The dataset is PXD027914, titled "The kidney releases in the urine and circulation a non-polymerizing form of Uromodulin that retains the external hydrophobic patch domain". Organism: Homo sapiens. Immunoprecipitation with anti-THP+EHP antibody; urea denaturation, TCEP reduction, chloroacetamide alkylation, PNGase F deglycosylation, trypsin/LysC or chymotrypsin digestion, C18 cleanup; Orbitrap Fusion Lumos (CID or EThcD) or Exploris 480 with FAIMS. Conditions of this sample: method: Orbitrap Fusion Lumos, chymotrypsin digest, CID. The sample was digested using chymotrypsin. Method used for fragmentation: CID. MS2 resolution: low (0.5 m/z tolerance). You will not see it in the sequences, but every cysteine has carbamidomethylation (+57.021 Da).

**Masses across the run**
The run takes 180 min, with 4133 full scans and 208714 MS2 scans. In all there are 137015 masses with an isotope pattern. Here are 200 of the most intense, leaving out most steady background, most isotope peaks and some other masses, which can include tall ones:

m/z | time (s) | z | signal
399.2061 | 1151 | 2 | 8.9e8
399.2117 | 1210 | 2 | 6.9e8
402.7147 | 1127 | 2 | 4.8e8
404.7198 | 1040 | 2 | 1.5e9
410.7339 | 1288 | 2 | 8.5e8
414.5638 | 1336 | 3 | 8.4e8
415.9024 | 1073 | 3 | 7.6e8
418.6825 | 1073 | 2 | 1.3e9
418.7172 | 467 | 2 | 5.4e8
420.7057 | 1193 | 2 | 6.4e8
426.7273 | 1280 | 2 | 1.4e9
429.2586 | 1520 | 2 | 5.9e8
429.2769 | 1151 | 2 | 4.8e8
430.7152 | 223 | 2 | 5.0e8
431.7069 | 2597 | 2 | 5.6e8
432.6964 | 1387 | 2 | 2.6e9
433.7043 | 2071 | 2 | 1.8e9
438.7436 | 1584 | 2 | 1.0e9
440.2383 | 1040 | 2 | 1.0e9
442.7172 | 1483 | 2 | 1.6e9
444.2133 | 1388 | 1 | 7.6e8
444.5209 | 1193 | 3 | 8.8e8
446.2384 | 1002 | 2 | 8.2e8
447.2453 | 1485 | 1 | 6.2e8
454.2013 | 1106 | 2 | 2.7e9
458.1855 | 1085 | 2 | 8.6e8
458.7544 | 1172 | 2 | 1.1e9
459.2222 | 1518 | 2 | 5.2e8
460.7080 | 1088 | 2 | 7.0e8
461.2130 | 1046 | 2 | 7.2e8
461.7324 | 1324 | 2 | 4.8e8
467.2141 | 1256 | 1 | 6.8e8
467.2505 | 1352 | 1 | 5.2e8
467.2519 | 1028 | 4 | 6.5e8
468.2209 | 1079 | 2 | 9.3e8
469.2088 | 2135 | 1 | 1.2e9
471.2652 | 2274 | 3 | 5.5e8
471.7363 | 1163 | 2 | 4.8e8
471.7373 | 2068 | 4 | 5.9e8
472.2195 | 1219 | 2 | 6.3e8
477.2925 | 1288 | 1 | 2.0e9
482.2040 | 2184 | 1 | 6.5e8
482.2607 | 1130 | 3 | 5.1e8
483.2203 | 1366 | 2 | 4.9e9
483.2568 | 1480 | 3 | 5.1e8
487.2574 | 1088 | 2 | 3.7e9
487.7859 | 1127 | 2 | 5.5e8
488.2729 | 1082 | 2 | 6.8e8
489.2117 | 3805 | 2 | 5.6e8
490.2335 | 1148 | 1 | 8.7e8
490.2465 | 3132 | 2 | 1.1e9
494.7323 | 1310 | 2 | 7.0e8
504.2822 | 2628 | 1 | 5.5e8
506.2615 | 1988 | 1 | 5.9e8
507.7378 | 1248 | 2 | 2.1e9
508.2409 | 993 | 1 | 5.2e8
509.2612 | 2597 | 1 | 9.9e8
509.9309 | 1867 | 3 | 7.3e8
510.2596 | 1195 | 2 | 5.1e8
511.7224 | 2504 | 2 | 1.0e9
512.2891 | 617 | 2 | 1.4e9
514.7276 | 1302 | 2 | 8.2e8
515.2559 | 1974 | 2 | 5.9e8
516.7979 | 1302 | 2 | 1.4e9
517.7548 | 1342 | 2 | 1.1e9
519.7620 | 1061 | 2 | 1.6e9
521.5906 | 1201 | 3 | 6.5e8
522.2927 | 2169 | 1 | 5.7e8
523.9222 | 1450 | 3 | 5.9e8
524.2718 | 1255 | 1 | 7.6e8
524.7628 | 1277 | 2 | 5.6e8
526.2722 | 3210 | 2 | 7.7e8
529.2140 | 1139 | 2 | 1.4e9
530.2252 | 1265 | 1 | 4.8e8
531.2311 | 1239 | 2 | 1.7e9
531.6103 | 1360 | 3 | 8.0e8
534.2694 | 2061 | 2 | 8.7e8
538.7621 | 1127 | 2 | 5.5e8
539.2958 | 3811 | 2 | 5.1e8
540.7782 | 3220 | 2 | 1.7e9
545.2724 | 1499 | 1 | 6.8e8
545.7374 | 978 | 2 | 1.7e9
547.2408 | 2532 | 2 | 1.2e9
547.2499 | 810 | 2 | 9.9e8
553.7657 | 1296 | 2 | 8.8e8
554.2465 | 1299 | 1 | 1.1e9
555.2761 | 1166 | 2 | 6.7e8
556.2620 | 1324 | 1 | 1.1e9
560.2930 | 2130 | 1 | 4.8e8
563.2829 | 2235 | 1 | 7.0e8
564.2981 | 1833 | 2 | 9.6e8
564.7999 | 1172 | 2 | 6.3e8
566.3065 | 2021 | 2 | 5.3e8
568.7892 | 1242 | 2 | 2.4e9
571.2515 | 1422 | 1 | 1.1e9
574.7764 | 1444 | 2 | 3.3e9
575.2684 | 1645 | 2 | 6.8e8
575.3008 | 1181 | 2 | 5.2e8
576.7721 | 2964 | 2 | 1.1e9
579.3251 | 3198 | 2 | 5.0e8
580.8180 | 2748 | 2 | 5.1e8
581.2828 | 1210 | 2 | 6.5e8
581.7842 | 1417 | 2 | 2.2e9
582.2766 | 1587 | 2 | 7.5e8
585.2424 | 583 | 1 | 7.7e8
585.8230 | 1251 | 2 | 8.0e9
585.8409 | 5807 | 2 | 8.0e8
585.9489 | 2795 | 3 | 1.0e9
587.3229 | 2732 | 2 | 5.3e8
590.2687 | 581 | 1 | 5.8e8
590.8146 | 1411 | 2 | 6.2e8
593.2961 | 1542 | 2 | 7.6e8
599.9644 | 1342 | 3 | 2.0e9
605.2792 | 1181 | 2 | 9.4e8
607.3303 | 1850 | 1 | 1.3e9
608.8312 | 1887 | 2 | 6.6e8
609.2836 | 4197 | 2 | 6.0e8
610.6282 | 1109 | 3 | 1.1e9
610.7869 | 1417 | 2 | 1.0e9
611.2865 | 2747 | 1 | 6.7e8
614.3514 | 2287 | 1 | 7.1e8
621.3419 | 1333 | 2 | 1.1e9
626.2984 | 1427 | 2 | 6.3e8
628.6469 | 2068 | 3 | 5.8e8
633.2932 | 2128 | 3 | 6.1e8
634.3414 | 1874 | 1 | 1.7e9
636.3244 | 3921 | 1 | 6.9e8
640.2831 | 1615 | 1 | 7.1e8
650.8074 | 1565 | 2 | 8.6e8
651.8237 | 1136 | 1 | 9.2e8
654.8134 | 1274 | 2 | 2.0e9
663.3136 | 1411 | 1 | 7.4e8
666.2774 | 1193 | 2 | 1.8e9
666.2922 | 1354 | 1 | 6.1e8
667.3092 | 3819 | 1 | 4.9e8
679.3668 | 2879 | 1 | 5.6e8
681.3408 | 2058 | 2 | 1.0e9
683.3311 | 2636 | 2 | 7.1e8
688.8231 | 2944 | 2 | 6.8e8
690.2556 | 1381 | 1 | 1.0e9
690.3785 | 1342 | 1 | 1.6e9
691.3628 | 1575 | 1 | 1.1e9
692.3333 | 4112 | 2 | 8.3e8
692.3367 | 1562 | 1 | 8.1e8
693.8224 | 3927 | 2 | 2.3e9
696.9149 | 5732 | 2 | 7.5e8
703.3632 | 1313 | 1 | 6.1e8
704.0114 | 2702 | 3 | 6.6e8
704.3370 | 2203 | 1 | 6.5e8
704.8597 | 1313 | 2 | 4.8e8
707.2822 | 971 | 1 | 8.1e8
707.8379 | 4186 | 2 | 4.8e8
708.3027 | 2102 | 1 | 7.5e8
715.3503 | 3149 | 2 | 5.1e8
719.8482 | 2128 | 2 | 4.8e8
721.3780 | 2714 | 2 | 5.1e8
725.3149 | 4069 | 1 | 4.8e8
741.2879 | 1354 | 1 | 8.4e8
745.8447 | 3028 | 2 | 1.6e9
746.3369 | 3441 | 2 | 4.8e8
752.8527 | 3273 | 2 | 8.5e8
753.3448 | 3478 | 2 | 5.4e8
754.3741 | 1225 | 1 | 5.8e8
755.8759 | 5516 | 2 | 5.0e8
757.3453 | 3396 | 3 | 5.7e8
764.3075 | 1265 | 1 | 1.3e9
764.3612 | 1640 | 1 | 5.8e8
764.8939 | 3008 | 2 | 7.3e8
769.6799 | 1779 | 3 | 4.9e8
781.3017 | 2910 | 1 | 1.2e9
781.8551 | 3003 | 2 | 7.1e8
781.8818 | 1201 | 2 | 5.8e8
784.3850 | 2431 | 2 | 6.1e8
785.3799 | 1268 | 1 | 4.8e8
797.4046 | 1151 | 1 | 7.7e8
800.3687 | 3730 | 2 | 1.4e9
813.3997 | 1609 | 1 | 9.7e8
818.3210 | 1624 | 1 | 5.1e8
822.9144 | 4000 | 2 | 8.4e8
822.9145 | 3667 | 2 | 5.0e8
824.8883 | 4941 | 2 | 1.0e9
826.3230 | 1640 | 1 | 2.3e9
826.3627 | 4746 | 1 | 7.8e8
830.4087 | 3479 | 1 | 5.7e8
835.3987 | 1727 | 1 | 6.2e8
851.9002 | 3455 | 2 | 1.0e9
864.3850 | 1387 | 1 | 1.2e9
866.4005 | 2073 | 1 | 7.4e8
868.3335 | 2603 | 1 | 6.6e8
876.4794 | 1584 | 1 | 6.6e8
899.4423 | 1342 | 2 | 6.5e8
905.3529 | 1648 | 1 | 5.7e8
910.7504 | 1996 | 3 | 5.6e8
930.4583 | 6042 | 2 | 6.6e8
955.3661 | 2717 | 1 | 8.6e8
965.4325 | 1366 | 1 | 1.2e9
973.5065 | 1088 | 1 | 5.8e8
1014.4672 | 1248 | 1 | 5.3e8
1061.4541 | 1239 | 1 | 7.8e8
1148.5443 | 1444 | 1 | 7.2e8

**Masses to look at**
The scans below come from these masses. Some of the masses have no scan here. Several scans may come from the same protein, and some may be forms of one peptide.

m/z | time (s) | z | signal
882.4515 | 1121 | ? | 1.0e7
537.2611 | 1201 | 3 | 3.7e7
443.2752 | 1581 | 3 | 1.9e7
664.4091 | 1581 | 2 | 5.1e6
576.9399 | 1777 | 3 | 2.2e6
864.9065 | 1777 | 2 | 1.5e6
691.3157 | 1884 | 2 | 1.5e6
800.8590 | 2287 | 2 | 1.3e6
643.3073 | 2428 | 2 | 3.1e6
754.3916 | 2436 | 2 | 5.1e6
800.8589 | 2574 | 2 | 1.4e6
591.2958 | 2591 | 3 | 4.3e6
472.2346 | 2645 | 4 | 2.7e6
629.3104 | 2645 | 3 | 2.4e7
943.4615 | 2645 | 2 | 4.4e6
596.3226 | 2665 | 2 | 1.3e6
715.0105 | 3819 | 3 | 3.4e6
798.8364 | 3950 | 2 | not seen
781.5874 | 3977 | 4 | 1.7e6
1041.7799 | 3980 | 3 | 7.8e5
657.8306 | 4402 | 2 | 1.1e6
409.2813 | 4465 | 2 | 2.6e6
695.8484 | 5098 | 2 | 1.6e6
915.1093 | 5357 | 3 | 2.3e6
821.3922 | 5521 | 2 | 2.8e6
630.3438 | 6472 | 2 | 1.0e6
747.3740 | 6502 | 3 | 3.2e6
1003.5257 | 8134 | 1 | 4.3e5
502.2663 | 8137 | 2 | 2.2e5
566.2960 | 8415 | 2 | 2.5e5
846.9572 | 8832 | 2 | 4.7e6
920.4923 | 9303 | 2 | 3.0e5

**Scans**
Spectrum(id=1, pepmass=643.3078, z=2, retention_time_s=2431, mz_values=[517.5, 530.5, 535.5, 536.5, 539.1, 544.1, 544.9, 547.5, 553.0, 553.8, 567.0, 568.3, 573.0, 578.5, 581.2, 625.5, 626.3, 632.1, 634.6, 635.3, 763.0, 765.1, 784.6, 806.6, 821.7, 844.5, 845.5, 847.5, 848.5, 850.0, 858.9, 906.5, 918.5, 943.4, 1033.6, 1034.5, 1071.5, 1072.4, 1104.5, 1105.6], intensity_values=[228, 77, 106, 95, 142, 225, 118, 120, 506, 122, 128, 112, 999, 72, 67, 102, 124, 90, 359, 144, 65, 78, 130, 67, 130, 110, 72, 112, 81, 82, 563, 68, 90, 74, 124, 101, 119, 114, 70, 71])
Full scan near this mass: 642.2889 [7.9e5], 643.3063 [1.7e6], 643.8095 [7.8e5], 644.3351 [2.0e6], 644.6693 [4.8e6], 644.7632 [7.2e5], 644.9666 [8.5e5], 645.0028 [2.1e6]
Candidates, best first:
1) TLKNNFEADAY | confident
Protein: T-cell immunomodulatory protein (ITFG1, Q8TB96)
Interpreted peaks: 517.5 (b9^2); 553.0 (b10^2); 568.3 (y5); 634.6 (prec-H2O^2); 847.5 (b7); 918.5 (b8); 943.4 (y8); 1033.6 (b9); 1034.5 (b9 M+1); 1071.5 (y9); 1104.5 (b10)

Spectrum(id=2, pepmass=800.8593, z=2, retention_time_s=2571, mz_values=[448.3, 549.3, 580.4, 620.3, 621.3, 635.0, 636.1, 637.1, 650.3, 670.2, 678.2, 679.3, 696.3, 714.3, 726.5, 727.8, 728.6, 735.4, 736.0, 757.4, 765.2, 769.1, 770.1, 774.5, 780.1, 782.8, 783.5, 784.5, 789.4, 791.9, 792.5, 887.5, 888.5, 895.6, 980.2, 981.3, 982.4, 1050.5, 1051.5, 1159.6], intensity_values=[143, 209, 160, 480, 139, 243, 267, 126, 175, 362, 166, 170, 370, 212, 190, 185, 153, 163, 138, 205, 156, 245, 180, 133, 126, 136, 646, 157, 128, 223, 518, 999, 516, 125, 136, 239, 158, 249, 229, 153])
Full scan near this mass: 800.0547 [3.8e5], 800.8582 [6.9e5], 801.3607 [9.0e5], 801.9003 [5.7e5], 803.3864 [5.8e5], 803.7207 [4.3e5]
Candidates, best first:
1) SGGTTM(ox)YPGIADRMQ | confident
Protein: Actin, cytoplasmic 2 (ACTG1, P63261) (or a close relative)
Interpreted peaks: 549.3 (y4); 620.3 (y5); 621.3 (y5 M+1); 696.3 (b7-H2O); 714.3 (b7); 757.4 (y14^2); 791.9 (prec-H2O^2); 887.5 (y8); 888.5 (y8 M+1); 981.3 (b10); 982.4 (b10 M+1); 1050.5 (y9)

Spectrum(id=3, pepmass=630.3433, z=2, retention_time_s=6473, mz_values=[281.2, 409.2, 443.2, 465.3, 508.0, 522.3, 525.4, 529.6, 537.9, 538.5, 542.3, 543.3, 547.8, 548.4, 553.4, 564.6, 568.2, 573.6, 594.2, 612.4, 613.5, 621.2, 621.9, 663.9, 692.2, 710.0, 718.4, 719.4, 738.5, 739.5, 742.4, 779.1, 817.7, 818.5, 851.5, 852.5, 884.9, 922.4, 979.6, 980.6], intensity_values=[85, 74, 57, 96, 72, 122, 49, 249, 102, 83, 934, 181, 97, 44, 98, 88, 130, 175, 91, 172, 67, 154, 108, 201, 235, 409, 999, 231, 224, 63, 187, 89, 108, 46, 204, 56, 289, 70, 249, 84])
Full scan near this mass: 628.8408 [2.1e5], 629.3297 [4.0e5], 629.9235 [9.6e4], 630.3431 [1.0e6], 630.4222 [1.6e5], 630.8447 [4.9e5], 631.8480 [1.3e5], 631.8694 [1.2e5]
Candidates, best first:
1) KQWVPVLQDF | confident
Protein: T-cell immunomodulatory protein (ITFG1, Q8TB96)
Interpreted peaks: 281.2 (y2); 409.2 (y3); 443.2 (b3); 522.3 (y4); 525.4 (b4-NH3); 542.3 (b4); 543.3 (b4 M+1); 718.4 (y6); 719.4 (y6 M+1); 738.5 (b6); 739.5 (b6 M+1); 851.5 (b7); 852.5 (b7 M+1); 979.6 (b8); 980.6 (b8 M+1)

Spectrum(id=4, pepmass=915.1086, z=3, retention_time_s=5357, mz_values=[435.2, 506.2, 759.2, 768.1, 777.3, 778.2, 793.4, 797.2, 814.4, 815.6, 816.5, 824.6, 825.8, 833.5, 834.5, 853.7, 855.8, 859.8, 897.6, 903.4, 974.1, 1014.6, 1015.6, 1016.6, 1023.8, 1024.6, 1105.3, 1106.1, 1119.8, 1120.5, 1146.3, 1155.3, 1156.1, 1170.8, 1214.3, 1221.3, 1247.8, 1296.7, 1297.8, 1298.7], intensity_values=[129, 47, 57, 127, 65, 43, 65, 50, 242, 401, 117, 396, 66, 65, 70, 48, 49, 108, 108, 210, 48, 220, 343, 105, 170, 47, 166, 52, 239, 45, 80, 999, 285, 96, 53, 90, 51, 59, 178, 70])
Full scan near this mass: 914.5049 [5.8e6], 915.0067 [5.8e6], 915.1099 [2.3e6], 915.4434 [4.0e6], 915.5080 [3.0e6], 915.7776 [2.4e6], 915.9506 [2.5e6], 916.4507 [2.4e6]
Candidates, best first:
1) SGGTTMYPGIADRM(ox)QKEITALAPSTM | likely
2) SGGTTM(ox)YPGIADRMQKEITALAPSTM | unlikely
3) SGGTTMYP(ox)GIADRMQKEITALAPSTM | unlikely
Positional isomers that this scan does not fully resolve.
Protein: Actin, cytoplasmic 2 (ACTG1, P63261) (or a close relative)
Interpreted peaks, assuming the first: 435.2 (y4); 506.2 (y5); 777.3 (b8-H2O); 814.4 (y22^3); 855.8 (b16^2); 1014.6 (y19-H2O^2); 1023.8 (y19^2); 1105.3 (y20^2); 1119.8 (b21^2); 1146.3 (b22-H2O^2); 1155.3 (b22^2); 1170.8 (y21^2); 1221.3 (y22^2); 1297.8 (b25^2)

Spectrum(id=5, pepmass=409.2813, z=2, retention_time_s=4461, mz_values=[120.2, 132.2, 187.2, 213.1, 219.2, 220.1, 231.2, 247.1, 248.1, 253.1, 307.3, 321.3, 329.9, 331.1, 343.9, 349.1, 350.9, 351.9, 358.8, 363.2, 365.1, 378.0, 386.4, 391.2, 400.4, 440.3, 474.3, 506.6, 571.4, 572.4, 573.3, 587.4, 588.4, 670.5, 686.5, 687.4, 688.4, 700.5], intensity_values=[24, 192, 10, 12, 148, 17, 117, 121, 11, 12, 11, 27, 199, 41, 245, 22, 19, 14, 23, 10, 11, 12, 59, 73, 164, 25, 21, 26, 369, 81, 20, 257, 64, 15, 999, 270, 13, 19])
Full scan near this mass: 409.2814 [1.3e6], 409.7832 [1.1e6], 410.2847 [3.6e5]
Candidates, best first:
1) FVKVIVL | confident
Protein: T-cell immunomodulatory protein (ITFG1, Q8TB96)
Interpreted peaks: 132.2 (y1); 219.2 (a2); 231.2 (y2); 247.1 (b2); 343.9 (b6^2); 400.4 (prec-H2O^2); 474.3 (b4); 571.4 (y5); 572.4 (y5 M+1); 587.4 (b5); 588.4 (b5 M+1); 686.5 (b6); 687.4 (b6 M+1)

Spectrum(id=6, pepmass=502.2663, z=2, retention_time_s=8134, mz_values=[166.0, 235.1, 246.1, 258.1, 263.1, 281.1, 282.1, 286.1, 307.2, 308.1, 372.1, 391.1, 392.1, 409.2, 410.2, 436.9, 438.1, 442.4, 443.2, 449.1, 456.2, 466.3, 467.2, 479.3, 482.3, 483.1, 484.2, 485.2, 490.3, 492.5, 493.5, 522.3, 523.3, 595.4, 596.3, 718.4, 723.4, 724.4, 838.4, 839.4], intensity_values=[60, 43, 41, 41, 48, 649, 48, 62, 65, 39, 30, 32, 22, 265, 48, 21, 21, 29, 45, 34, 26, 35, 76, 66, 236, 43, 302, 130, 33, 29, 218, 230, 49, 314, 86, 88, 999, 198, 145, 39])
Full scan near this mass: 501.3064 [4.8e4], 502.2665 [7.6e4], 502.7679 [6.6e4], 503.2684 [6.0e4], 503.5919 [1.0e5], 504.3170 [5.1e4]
Compared with scan 3, this peptide measures about 256.15 Da lighter. The peaks in common include scan 3's y2, y3, y4 and y6. Shifted by that mass: that scan's b4 to 286.1 (b2 here), b6 to 482.3 (b4 here), b7 to 595.4 (b5 here), b8 to 723.4 (b6 here).
Candidates, best first:
1) WVPVLQDF | confident
Protein: T-cell immunomodulatory protein (ITFG1, Q8TB96)
Interpreted peaks: 166.0 (y1); 258.1 (a2); 263.1 (y2-H2O); 281.1 (y2); 286.1 (b2); 391.1 (y3-H2O); 409.2 (y3); 410.2 (y3 M+1); 482.3 (b4); 483.1 (b4 M+1); 493.5 (prec-H2O^2); 522.3 (y4); 523.3 (y4 M+1); 595.4 (b5); 596.3 (b5 M+1); 718.4 (y6); 723.4 (b6); 724.4 (b6 M+1); 838.4 (b7); 839.4 (b7 M+1)

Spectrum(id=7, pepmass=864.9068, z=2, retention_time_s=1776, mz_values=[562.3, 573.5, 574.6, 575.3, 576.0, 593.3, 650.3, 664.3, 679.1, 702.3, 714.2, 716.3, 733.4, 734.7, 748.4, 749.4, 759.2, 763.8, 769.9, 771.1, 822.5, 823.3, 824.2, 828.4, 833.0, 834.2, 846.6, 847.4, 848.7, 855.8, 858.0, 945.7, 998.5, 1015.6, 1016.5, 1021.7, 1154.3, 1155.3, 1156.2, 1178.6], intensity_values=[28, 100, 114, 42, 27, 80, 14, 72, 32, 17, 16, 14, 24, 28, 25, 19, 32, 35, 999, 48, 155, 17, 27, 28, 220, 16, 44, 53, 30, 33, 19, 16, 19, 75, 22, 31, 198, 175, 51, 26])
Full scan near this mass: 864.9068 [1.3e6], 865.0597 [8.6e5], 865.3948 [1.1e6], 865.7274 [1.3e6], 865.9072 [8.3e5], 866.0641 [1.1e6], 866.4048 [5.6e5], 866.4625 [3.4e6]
Relative to scan 2, this peptide measures about 128.10 Da heavier. Shifted by that mass: scan 2's y5 to 748.4 (y6 here), y8 to 1015.6 (y9 here), y9 to 1178.6 (y10 here).
Candidates, best first:
1) SGGTTM(ox)YPGIADRMQK | probable
Protein: Actin, cytoplasmic 2 (ACTG1, P63261) (or a close relative)
Interpreted peaks: 562.3 (y4); 748.4 (y6); 1015.6 (y9); 1016.5 (y9 M+1); 1178.6 (y10)

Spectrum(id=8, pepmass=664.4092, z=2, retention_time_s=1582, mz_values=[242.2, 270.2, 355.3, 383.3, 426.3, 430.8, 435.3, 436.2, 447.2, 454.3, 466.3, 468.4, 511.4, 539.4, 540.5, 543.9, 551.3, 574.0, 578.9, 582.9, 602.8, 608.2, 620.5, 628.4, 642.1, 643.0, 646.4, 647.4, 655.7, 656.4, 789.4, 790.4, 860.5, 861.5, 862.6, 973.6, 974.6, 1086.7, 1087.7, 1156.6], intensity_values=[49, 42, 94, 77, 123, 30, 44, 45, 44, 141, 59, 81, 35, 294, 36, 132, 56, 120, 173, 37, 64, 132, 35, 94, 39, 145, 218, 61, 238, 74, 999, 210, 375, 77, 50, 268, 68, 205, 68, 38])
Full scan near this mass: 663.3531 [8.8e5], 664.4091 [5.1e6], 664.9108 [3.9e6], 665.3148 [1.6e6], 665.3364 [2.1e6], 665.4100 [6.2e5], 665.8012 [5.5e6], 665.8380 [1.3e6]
Candidates, best first:
1) IKIIAPPERKY | confident
Protein: Actin, cytoplasmic 2 (ACTG1, P63261) (or a close relative)
Interpreted peaks: 242.2 (b2); 270.2 (b5^2); 355.3 (b3); 430.8 (y7^2); 466.3 (y3); 468.4 (b4); 511.4 (a5); 539.4 (b5); 540.5 (b5 M+1); 543.9 (y9^2); 574.0 (b10^2); 608.2 (y10^2); 655.7 (prec-H2O^2); 789.4 (y6); 790.4 (y6 M+1); 860.5 (y7); 861.5 (y7 M+1); 862.6 (b8); 973.6 (y8); 974.6 (y8 M+1); 1086.7 (y9); 1087.7 (y9 M+1)

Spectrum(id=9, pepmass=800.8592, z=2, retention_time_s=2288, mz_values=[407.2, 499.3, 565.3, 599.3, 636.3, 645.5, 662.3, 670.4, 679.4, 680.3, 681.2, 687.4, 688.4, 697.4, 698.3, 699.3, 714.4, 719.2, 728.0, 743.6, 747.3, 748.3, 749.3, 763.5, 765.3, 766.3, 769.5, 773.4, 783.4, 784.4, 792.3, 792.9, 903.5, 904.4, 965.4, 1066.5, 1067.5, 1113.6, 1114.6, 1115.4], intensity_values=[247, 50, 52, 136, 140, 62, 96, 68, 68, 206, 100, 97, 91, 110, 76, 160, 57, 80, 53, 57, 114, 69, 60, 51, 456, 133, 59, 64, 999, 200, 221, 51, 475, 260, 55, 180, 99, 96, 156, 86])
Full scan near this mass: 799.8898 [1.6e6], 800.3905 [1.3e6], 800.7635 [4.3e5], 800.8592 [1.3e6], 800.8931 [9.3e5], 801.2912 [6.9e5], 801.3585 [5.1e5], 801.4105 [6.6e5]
Candidates, best first:
1) SGGTTMYPGIADRM(ox)Q | confident
Protein: Actin, cytoplasmic 2 (ACTG1, P63261) (or a close relative)
Interpreted peaks: 565.3 (y4); 599.3 (y10^2); 636.3 (y5); 670.4 (a7); 680.3 (b7-H2O); 681.2 (b7-H2O M+1); 728.0 (b14^2); 903.5 (y8); 904.4 (y8 M+1); 965.4 (b10); 1066.5 (y9); 1067.5 (y9 M+1)

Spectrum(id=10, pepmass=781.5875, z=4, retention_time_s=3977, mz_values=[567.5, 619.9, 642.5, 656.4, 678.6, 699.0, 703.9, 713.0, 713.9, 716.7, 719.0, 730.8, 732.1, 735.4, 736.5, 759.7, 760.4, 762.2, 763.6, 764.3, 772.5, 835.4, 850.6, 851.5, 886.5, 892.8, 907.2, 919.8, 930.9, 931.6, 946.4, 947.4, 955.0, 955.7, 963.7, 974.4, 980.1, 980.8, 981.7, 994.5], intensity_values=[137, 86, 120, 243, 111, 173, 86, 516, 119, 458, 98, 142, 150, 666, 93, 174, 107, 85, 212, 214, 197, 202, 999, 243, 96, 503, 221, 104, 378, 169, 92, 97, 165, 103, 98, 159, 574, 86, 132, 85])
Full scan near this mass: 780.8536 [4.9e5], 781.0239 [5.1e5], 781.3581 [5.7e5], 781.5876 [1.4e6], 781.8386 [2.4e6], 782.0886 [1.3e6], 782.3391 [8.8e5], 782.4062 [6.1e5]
Candidates, best first:
1) ADFDGDGHMDHLLPGCEDKNCQKSTIY | probable
Protein: T-cell immunomodulatory protein (ITFG1, Q8TB96)
Interpreted peaks: 656.4 (b12^2); 713.0 (b13^2); 850.6 (y14^2); 892.8 (y23^3); 907.2 (y15^2); 930.9 (y24^3); 946.4 (b9); 963.7 (y16^2); 980.1 (y25^3)

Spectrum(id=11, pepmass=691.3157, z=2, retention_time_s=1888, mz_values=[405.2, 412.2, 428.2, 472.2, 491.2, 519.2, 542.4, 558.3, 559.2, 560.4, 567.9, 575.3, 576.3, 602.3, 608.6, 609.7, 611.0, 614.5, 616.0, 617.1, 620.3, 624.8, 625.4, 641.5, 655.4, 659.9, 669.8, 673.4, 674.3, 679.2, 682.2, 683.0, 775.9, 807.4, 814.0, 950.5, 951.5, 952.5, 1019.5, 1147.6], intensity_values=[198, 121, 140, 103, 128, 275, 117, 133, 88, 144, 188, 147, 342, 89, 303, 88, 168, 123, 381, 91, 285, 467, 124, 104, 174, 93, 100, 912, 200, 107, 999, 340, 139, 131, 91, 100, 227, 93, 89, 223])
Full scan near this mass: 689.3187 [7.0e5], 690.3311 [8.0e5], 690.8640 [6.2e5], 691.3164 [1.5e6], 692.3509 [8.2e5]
Candidates, best first:
1) AAFGDLNSDKQTD | confident
Protein: T-cell immunomodulatory protein (ITFG1, Q8TB96)
Interpreted peaks: 491.2 (y4); 575.3 (b6); 620.3 (y11^2); 624.8 (b12^2); 682.2 (prec-H2O^2); 807.4 (y7); 1019.5 (b10); 1147.6 (b11)

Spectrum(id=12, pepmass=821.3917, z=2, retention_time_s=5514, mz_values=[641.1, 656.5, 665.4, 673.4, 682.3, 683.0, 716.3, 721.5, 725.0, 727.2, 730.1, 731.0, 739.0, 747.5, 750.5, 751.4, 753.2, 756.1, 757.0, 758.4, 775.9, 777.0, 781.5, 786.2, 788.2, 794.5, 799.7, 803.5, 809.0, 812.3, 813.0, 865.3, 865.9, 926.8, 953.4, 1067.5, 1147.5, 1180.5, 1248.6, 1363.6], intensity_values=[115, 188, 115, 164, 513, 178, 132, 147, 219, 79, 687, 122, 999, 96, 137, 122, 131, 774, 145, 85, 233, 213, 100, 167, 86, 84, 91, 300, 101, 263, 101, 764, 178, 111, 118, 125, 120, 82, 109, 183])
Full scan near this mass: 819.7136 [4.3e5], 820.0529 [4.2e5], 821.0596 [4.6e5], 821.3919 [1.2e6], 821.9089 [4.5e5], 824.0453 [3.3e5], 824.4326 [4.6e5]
Relative to scan 11, the neutral mass is about 260.15 Da heavier. Recurring here: scan 11's b11. Shifted by that mass, divided by the ion's charge: scan 11's y4 to 751.4 (y6 here), y7 to 1067.5 (y9 here), y11^2 to 750.5 (y13^2 here).
Candidates, best first:
1) AAFGDLNSDKQTDLF | confident
Protein: T-cell immunomodulatory protein (ITFG1, Q8TB96)
Interpreted peaks: 682.3 (b13^2); 739.0 (b14^2); 750.5 (y13^2); 751.4 (y6); 758.4 (b8-H2O); 812.3 (prec-H2O^2); 953.4 (y8); 1067.5 (y9); 1147.5 (b11); 1180.5 (y10); 1248.6 (b12); 1363.6 (b13)

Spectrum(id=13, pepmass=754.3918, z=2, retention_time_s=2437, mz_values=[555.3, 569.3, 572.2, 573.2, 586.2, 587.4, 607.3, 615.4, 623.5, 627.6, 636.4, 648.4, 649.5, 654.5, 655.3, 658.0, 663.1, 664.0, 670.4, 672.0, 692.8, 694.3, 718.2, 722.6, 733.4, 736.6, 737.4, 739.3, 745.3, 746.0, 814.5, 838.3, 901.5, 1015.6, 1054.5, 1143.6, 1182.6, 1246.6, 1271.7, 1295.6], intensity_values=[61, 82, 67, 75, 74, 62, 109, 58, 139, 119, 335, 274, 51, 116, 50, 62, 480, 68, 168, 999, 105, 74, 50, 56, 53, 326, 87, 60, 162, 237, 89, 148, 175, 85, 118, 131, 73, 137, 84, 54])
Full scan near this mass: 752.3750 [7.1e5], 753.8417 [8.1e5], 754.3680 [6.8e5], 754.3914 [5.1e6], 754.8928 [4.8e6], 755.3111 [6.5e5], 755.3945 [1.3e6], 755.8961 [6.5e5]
Candidates, best first:
1) VILKN(deam)TSGSNQQAF | confident
Protein: T-cell immunomodulatory protein (ITFG1, Q8TB96)
Interpreted peaks: 569.3 (b5); 607.3 (y5); 636.4 (b12^2); 648.4 (y12^2); 670.4 (b6); 672.0 (b13^2); 694.3 (y6); 733.4 (y7-H2O); 739.3 (b7-H2O); 745.3 (prec-H2O^2); 814.5 (b8); 838.3 (y8); 901.5 (b9); 1015.6 (b10); 1054.5 (y10); 1143.6 (b11); 1182.6 (y11); 1271.7 (b12); 1295.6 (y12)

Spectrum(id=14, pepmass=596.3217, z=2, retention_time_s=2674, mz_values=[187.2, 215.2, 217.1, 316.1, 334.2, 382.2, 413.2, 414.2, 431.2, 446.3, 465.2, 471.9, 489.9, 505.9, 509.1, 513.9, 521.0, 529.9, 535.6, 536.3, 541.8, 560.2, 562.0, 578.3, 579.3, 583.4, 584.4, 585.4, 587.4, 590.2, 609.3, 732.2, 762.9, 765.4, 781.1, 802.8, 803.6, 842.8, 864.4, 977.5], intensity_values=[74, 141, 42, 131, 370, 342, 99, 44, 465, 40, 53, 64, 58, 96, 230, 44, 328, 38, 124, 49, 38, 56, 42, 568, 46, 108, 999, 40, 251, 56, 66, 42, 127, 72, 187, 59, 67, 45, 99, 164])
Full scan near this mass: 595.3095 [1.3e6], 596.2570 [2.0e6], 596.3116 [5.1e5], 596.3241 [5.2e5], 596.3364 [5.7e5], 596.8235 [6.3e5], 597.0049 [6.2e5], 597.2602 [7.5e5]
Candidates, best first:
1) TLIVRPDNTY | probable
Protein: Calreticulin (CALR, P27797)
Interpreted peaks: 187.2 (a2); 215.2 (b2); 505.9 (b9^2); 583.4 (b5); 587.4 (prec-H2O^2); 609.3 (y5); 765.4 (y6); 864.4 (y7); 977.5 (y8)

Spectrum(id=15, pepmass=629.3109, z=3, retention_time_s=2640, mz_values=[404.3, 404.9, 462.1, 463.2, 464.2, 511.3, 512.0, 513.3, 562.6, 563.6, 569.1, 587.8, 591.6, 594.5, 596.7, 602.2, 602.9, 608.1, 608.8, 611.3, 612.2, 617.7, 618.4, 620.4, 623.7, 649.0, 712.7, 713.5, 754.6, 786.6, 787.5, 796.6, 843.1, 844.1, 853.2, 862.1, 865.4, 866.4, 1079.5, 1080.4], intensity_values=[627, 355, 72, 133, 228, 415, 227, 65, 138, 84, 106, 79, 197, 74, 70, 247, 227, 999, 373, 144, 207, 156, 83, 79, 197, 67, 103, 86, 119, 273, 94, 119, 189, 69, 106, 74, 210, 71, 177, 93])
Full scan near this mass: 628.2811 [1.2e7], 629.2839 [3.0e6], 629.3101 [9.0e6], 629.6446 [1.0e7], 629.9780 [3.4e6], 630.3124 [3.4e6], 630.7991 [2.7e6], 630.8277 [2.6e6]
Candidates, best first:
1) NSIM(ox)KCDVDIRKDLY | confident
Protein: Actin, cytoplasmic 2 (ACTG1, P63261) (or a close relative)
Interpreted peaks: 404.3 (y6^2); 511.3 (y8^2); 562.6 (y13^3); 569.1 (y9^2 or b14^3); 587.8 (b10-H2O^2); 591.6 (y14^3); 596.7 (b10^2); 623.7 (prec-H2O^3); 649.0 (y10^2); 712.7 (y11^2); 786.6 (y12^2); 796.6 (b13^2); 843.1 (y13^2); 853.2 (b14^2); 865.4 (b7); 866.4 (b7 M+1); 1079.5 (b9); 1080.4 (b9 M+1)

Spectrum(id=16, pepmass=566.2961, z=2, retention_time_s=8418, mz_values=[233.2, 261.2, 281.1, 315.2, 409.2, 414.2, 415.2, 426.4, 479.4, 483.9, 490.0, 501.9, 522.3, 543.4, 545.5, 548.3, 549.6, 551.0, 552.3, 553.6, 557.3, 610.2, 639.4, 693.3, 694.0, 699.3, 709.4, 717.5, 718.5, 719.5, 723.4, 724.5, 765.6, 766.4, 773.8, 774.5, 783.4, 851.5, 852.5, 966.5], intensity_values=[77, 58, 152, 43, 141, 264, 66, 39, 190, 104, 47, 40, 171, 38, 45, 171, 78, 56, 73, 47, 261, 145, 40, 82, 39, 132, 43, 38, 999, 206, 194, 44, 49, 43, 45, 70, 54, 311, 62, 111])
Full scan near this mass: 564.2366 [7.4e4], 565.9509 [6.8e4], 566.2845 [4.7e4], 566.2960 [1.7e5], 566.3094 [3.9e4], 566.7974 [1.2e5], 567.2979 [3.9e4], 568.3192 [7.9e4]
Compared with scan 6, this peptide measures about 128.06 Da heavier. Shared peaks include scan 6's y2, y3, y4 and y6. Moved by the same mass: scan 6's b2 to 414.2 (b3 here), b4 to 610.2 (b5 here), b5 to 723.4 (b6 here), b6 to 851.5 (b7 here), b7 to 966.5 (b8 here).
Candidates, best first:
1) QWVPVLQDF | confident
Protein: T-cell immunomodulatory protein (ITFG1, Q8TB96)
Interpreted peaks: 281.1 (y2); 315.2 (b2); 409.2 (y3); 414.2 (b3); 415.2 (b3 M+1); 522.3 (y4); 557.3 (prec-H2O^2); 610.2 (b5); 718.5 (y6); 719.5 (y6 M+1); 723.4 (b6); 724.5 (b6 M+1); 851.5 (b7); 852.5 (b7 M+1); 966.5 (b8)

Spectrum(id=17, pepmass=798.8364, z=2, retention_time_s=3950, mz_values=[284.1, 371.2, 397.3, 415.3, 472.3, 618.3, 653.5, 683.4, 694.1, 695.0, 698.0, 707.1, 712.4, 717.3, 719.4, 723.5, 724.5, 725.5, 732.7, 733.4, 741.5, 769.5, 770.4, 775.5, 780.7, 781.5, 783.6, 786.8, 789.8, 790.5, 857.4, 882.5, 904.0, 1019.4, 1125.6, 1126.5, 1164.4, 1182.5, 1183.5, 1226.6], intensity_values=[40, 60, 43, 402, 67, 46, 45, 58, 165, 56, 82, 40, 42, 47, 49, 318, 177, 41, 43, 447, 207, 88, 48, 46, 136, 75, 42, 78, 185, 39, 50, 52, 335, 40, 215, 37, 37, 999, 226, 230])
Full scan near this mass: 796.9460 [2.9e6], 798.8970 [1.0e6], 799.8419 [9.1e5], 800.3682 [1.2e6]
Candidates, best first:
1) HIGDYNM(ox)DGYPDAL | probable
Protein: T-cell immunomodulatory protein (ITFG1, Q8TB96)
Interpreted peaks: 397.3 (y4-H2O); 415.3 (y4); 618.3 (y6-NH3); 683.4 (b6-NH3); 698.0 (b12^2); 733.4 (b13^2); 789.8 (prec-H2O^2); 1019.4 (b9); 1164.4 (b10-H2O); 1182.5 (b10); 1183.5 (b10 M+1)

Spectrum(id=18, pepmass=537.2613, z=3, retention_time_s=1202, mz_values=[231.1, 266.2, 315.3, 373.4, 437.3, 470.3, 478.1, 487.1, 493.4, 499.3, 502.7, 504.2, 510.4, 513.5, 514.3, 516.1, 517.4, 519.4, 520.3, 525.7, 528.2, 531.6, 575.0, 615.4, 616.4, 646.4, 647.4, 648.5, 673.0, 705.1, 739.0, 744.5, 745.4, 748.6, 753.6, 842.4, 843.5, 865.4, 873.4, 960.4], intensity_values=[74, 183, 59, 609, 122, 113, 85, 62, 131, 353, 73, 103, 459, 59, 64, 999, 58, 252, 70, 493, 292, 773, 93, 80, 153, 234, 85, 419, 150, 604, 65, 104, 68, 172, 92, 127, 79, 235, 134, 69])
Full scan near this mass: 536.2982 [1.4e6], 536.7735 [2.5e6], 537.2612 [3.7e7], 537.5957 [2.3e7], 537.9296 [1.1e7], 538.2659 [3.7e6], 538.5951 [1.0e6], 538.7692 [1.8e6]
Against scan 15, the neutral mass is about 276.15 Da lighter. Recurring here: scan 15's b7. Shifted by that mass, divided by the ion's charge: that scan's y6^2 to 266.2 (y4^2 here), y8^2 to 373.4 (y6^2 here), y11^2 to 575.0 (y9^2 here), y12^2 to 648.5 (y10^2 here), y13^2 to 705.1 (y11^2 here).
Candidates, best first:
1) NSIM(ox)KCDVDIRKD | confident
Protein: Actin, cytoplasmic 2 (ACTG1, P63261) (or a close relative)
Interpreted peaks: 266.2 (y4^2); 315.3 (b3); 373.4 (y6^2); 499.3 (y12^3); 513.5 (y4-H2O); 514.3 (y4-NH3); 575.0 (y9^2); 646.4 (y5); 647.4 (y5 M+1); 648.5 (y10^2); 705.1 (y11^2); 739.0 (b12^2); 748.6 (y12^2); 865.4 (b7)

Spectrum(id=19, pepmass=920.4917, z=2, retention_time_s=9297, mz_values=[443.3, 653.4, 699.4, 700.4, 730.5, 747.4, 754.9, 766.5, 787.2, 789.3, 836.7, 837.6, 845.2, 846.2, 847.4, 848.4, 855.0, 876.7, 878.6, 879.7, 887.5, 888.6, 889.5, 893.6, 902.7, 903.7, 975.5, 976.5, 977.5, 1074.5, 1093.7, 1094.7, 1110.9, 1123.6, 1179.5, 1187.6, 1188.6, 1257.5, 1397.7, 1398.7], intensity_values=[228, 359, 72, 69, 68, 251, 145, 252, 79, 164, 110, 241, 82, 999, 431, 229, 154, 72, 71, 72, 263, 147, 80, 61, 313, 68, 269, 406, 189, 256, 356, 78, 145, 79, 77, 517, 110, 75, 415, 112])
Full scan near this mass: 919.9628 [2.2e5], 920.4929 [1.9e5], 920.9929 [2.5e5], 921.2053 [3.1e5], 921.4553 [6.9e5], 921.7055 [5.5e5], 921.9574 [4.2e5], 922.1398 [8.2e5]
Candidates, best first:
1) FVDEQQPTEIPIPITL | probable
Protein: T-cell immunomodulatory protein (ITFG1, Q8TB96)
Interpreted peaks: 443.3 (y4); 653.4 (y6); 730.5 (b6-NH3); 747.4 (b6); 766.5 (y7); 1074.5 (b9); 1093.7 (y10); 1094.7 (y10 M+1); 1187.6 (b10); 1188.6 (b10 M+1); 1397.7 (b12); 1398.7 (b12 M+1)

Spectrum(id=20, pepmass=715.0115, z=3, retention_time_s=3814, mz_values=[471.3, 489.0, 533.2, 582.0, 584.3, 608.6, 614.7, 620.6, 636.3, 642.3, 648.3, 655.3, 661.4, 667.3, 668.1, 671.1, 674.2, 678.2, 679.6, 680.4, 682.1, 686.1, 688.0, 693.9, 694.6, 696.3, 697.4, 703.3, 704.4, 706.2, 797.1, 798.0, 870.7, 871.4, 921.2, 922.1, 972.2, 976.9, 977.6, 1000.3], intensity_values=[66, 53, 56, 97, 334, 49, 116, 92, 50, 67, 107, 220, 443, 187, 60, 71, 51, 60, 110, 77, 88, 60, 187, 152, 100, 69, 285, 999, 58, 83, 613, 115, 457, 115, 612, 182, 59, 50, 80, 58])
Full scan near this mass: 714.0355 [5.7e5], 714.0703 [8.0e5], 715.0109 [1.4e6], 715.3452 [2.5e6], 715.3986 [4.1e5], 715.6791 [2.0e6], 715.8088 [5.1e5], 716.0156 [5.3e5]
Candidates, best first:
1) SGGTTM(ox)YPGIADRMQKEITA | probable
Protein: Actin, cytoplasmic 2 (ACTG1, P63261) (or a close relative)
Interpreted peaks: 533.2 (b6-H2O); 582.0 (y10^2); 584.3 (b12^2); 648.3 (y17^3); 667.3 (y12^2 or y18^3); 696.3 (b7-H2O); 797.1 (y14^2); 870.7 (y15^2); 921.2 (y16^2); 976.9 (b18^2); 1000.3 (y18^2)

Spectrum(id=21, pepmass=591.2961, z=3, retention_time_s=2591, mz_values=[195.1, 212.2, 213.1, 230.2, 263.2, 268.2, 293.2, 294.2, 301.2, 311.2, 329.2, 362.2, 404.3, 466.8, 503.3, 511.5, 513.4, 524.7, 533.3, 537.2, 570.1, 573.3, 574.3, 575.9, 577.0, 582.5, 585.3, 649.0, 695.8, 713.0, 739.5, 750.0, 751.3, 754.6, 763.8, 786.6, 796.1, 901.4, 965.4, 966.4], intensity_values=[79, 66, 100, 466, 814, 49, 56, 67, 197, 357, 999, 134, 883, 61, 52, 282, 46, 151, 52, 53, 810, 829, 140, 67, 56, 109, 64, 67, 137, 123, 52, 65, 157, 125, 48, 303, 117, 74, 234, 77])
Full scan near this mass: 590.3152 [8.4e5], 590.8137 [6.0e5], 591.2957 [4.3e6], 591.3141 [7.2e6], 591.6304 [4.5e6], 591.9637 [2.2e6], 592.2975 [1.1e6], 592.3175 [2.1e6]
Compared with scan 15, this peptide measures about 114.04 Da lighter. Shared peaks include scan 15's y6^2, y8^2, y10^2, y11^2 and y12^2. Shifted by that mass, divided by the ion's charge: that scan's b7 to 751.3 (b6 here), b9 to 965.4 (b8 here), b13^2 to 739.5 (b12^2 here), b14^2 to 796.1 (b13^2 here), y13^3 to 524.7 (y12^3 here).
Candidates, best first:
1) SIM(ox)KCDVDIRKDLY | confident
Protein: Actin, cytoplasmic 2 (ACTG1, P63261) (or a close relative)
Interpreted peaks: 404.3 (y6^2); 511.5 (y8^2); 524.7 (y12^3); 585.3 (prec-H2O^3); 649.0 (y10^2); 713.0 (y11^2); 739.5 (b12^2); 751.3 (b6); 786.6 (y12^2); 796.1 (b13^2); 965.4 (b8); 966.4 (b8 M+1)

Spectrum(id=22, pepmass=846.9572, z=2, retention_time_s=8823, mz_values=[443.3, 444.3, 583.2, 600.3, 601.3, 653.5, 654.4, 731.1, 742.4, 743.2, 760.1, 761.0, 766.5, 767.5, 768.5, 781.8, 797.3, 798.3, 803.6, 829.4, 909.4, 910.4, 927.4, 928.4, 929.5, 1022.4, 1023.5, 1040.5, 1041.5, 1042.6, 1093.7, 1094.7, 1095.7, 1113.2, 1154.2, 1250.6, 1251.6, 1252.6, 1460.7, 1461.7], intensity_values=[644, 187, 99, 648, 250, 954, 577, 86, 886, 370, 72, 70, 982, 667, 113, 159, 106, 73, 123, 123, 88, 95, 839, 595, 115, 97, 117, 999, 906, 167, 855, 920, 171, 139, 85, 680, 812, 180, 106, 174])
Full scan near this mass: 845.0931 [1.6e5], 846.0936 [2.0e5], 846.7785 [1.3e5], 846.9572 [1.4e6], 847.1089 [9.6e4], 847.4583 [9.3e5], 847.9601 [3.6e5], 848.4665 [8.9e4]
Compared with scan 19, this peptide measures about 147.07 Da lighter. Shared peaks include scan 19's y4, y6, y7 and y10. Moved by the same mass: scan 19's b6 to 600.3 (b5 here), b9 to 927.4 (b8 here), b10 to 1040.5 (b9 here), b12 to 1250.6 (b11 here).
Candidates, best first:
1) VDEQQPTEIPIPITL | probable
Protein: T-cell immunomodulatory protein (ITFG1, Q8TB96)
Interpreted peaks: 443.3 (y4); 444.3 (y4 M+1); 583.2 (b5-NH3); 600.3 (b5); 601.3 (b5 M+1); 653.5 (y6); 766.5 (y7); 909.4 (b8-H2O); 910.4 (b8-NH3); 927.4 (b8); 928.4 (b8 M+1); 1022.4 (b9-H2O); 1023.5 (b9-NH3); 1040.5 (b9); 1093.7 (y10); 1250.6 (b11); 1460.7 (b13); 1461.7 (y13-NH3)

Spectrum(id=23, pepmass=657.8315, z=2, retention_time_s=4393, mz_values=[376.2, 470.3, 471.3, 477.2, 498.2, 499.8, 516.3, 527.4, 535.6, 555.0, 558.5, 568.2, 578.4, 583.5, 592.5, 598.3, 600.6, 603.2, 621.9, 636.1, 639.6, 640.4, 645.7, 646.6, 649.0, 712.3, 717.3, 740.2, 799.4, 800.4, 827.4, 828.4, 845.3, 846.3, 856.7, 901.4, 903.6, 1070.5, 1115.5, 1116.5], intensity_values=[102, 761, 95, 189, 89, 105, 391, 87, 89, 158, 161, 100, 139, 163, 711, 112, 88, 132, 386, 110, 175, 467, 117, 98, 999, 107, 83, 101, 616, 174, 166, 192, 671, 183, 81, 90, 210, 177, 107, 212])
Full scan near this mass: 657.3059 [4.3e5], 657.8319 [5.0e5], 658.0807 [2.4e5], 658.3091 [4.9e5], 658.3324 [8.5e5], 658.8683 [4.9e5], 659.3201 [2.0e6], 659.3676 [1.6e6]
Candidates, best first:
1) GITN(deam)ESNQPQIL | likely
Protein: T-cell immunomodulatory protein (ITFG1, Q8TB96), if the peptide is right
Interpreted peaks: 470.3 (y4); 471.3 (y4 M+1); 498.2 (b5-H2O); 516.3 (b5); 598.3 (y5); 603.2 (b6); 649.0 (prec-H2O^2); 712.3 (y6); 717.3 (b7); 799.4 (y7); 800.4 (y7 M+1); 827.4 (b8-H2O); 828.4 (b8-NH3); 845.3 (b8); 846.3 (b8 M+1); 1070.5 (b10)

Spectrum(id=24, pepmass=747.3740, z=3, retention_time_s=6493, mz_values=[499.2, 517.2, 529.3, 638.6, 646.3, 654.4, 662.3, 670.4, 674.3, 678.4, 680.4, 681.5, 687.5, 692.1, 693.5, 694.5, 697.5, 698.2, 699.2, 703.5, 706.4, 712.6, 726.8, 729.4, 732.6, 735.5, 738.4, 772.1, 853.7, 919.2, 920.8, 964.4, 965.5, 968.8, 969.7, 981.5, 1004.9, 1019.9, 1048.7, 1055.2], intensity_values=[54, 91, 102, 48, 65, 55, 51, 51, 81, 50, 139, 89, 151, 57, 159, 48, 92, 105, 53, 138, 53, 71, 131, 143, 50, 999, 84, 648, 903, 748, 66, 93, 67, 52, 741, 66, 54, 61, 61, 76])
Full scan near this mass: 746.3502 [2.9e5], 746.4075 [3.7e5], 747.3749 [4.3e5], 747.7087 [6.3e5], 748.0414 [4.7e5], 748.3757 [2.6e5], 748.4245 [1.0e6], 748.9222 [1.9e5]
Relative to scan 20, this peptide measures about 97.09 Da heavier. Moved by the same mass, divided by the ion's charge: that scan's y15^2 to 919.2 (y16^2 here), y16^2 to 969.7 (y17^2 here), y18^2 to 1048.7 (y19^2 here).
Candidates, best first:
1) SGGTTMYPGIADRMQKEITAL | confident
Protein: Actin, cytoplasmic 2 (ACTG1, P63261) (or a close relative)
Interpreted peaks: 517.2 (b6-H2O); 654.4 (b13^2); 674.3 (y6); 698.2 (b7); 699.2 (b7 M+1); 772.1 (y14^2); 853.7 (y15^2); 919.2 (y16^2); 969.7 (y17^2); 1048.7 (y19^2); 1055.2 (b20^2)

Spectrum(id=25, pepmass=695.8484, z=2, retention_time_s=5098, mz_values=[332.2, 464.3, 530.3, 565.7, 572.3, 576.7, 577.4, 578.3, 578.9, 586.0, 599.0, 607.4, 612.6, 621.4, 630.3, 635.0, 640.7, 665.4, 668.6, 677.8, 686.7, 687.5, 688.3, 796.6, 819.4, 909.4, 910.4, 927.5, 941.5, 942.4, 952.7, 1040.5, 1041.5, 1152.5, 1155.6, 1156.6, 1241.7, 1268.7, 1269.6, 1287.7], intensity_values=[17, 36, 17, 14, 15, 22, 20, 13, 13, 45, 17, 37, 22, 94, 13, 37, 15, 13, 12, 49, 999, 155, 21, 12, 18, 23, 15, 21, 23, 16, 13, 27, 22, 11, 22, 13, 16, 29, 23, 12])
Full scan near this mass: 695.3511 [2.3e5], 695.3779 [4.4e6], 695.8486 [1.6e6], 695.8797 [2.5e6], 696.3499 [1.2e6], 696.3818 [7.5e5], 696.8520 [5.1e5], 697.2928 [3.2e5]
Candidates, best first:
1) ELTDLNQIKDAM | confident
Protein: T-cell immunomodulatory protein (ITFG1, Q8TB96)
Interpreted peaks: 464.3 (y4); 577.4 (y5); 586.0 (b10^2); 621.4 (b11^2); 686.7 (prec-H2O^2); 909.4 (b8-H2O); 927.5 (b8); 1241.7 (b11)

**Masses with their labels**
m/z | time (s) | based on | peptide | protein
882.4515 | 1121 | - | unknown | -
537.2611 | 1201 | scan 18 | NSIM(ox)KCDVDIRKD | ACTG1 (or a close relative)
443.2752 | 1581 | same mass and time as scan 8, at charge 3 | IKIIAPPERKY | ACTG1 (or a close relative)
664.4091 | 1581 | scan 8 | IKIIAPPERKY | ACTG1 (or a close relative)
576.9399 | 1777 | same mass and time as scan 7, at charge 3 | SGGTTM(ox)YPGIADRMQK | ACTG1 (or a close relative)
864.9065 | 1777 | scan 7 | SGGTTM(ox)YPGIADRMQK | ACTG1 (or a close relative)
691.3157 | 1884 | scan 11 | AAFGDLNSDKQTD | ITFG1
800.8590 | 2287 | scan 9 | SGGTTMYPGIADRM(ox)Q | ACTG1 (or a close relative)
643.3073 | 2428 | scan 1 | TLKNNFEADAY | ITFG1
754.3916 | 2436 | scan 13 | VILKN(deam)TSGSNQQAF | ITFG1
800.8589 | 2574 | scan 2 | SGGTTM(ox)YPGIADRMQ | ACTG1 (or a close relative)
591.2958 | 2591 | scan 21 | SIM(ox)KCDVDIRKDLY | ACTG1 (or a close relative)
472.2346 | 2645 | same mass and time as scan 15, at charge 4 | NSIM(ox)KCDVDIRKDLY | ACTG1 (or a close relative)
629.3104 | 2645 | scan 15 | NSIM(ox)KCDVDIRKDLY | ACTG1 (or a close relative)
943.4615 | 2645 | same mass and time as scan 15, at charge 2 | NSIM(ox)KCDVDIRKDLY | ACTG1 (or a close relative)
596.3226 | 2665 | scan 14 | TLIVRPDNTY | CALR
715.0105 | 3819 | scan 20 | SGGTTM(ox)YPGIADRMQKEITA | ACTG1 (or a close relative)
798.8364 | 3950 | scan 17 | HIGDYNM(ox)DGYPDAL | ITFG1
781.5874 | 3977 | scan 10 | ADFDGDGHMDHLLPGCEDKNCQKSTIY | ITFG1
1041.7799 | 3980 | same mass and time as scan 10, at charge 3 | ADFDGDGHMDHLLPGCEDKNCQKSTIY | ITFG1
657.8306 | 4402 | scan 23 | GITN(deam)ESNQPQIL (uncertain) | ITFG1, if the peptide is right
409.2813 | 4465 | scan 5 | FVKVIVL | ITFG1
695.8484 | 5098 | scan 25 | ELTDLNQIKDAM | ITFG1
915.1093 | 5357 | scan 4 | SGGTTMYPGIADRM(ox)QKEITALAPSTM (site uncertain) | ACTG1 (or a close relative)
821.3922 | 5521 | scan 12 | AAFGDLNSDKQTDLF | ITFG1
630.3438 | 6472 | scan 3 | KQWVPVLQDF | ITFG1
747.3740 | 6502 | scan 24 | SGGTTMYPGIADRMQKEITAL | ACTG1 (or a close relative)
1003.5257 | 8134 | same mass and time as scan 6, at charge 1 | WVPVLQDF | ITFG1
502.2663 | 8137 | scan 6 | WVPVLQDF | ITFG1
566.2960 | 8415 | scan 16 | QWVPVLQDF | ITFG1
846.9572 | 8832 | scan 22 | VDEQQPTEIPIPITL | ITFG1
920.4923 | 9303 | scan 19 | FVDEQQPTEIPIPITL | ITFG1

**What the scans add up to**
- Scans 1, 3, 5, 6, 10, 11, 12, 13, 16, 17, 19, 22 and 25: 13 peptides of T-cell immunomodulatory protein (ITFG1, Q8TB96). These scans cover residues 51-65, 265-291, 298-307, 319-362, 386-397 and 428-445 of its 612 residues. Scan 23 may belong here too.
- Scans 2, 4, 7, 8, 9, 15, 18, 20, 21 and 24: 9 peptides of Actin, cytoplasmic 2 (ACTG1, P63261). These scans cover residues 280-294, 300-325 and 327-337 of its 375 residues. Each could also come from a close relative.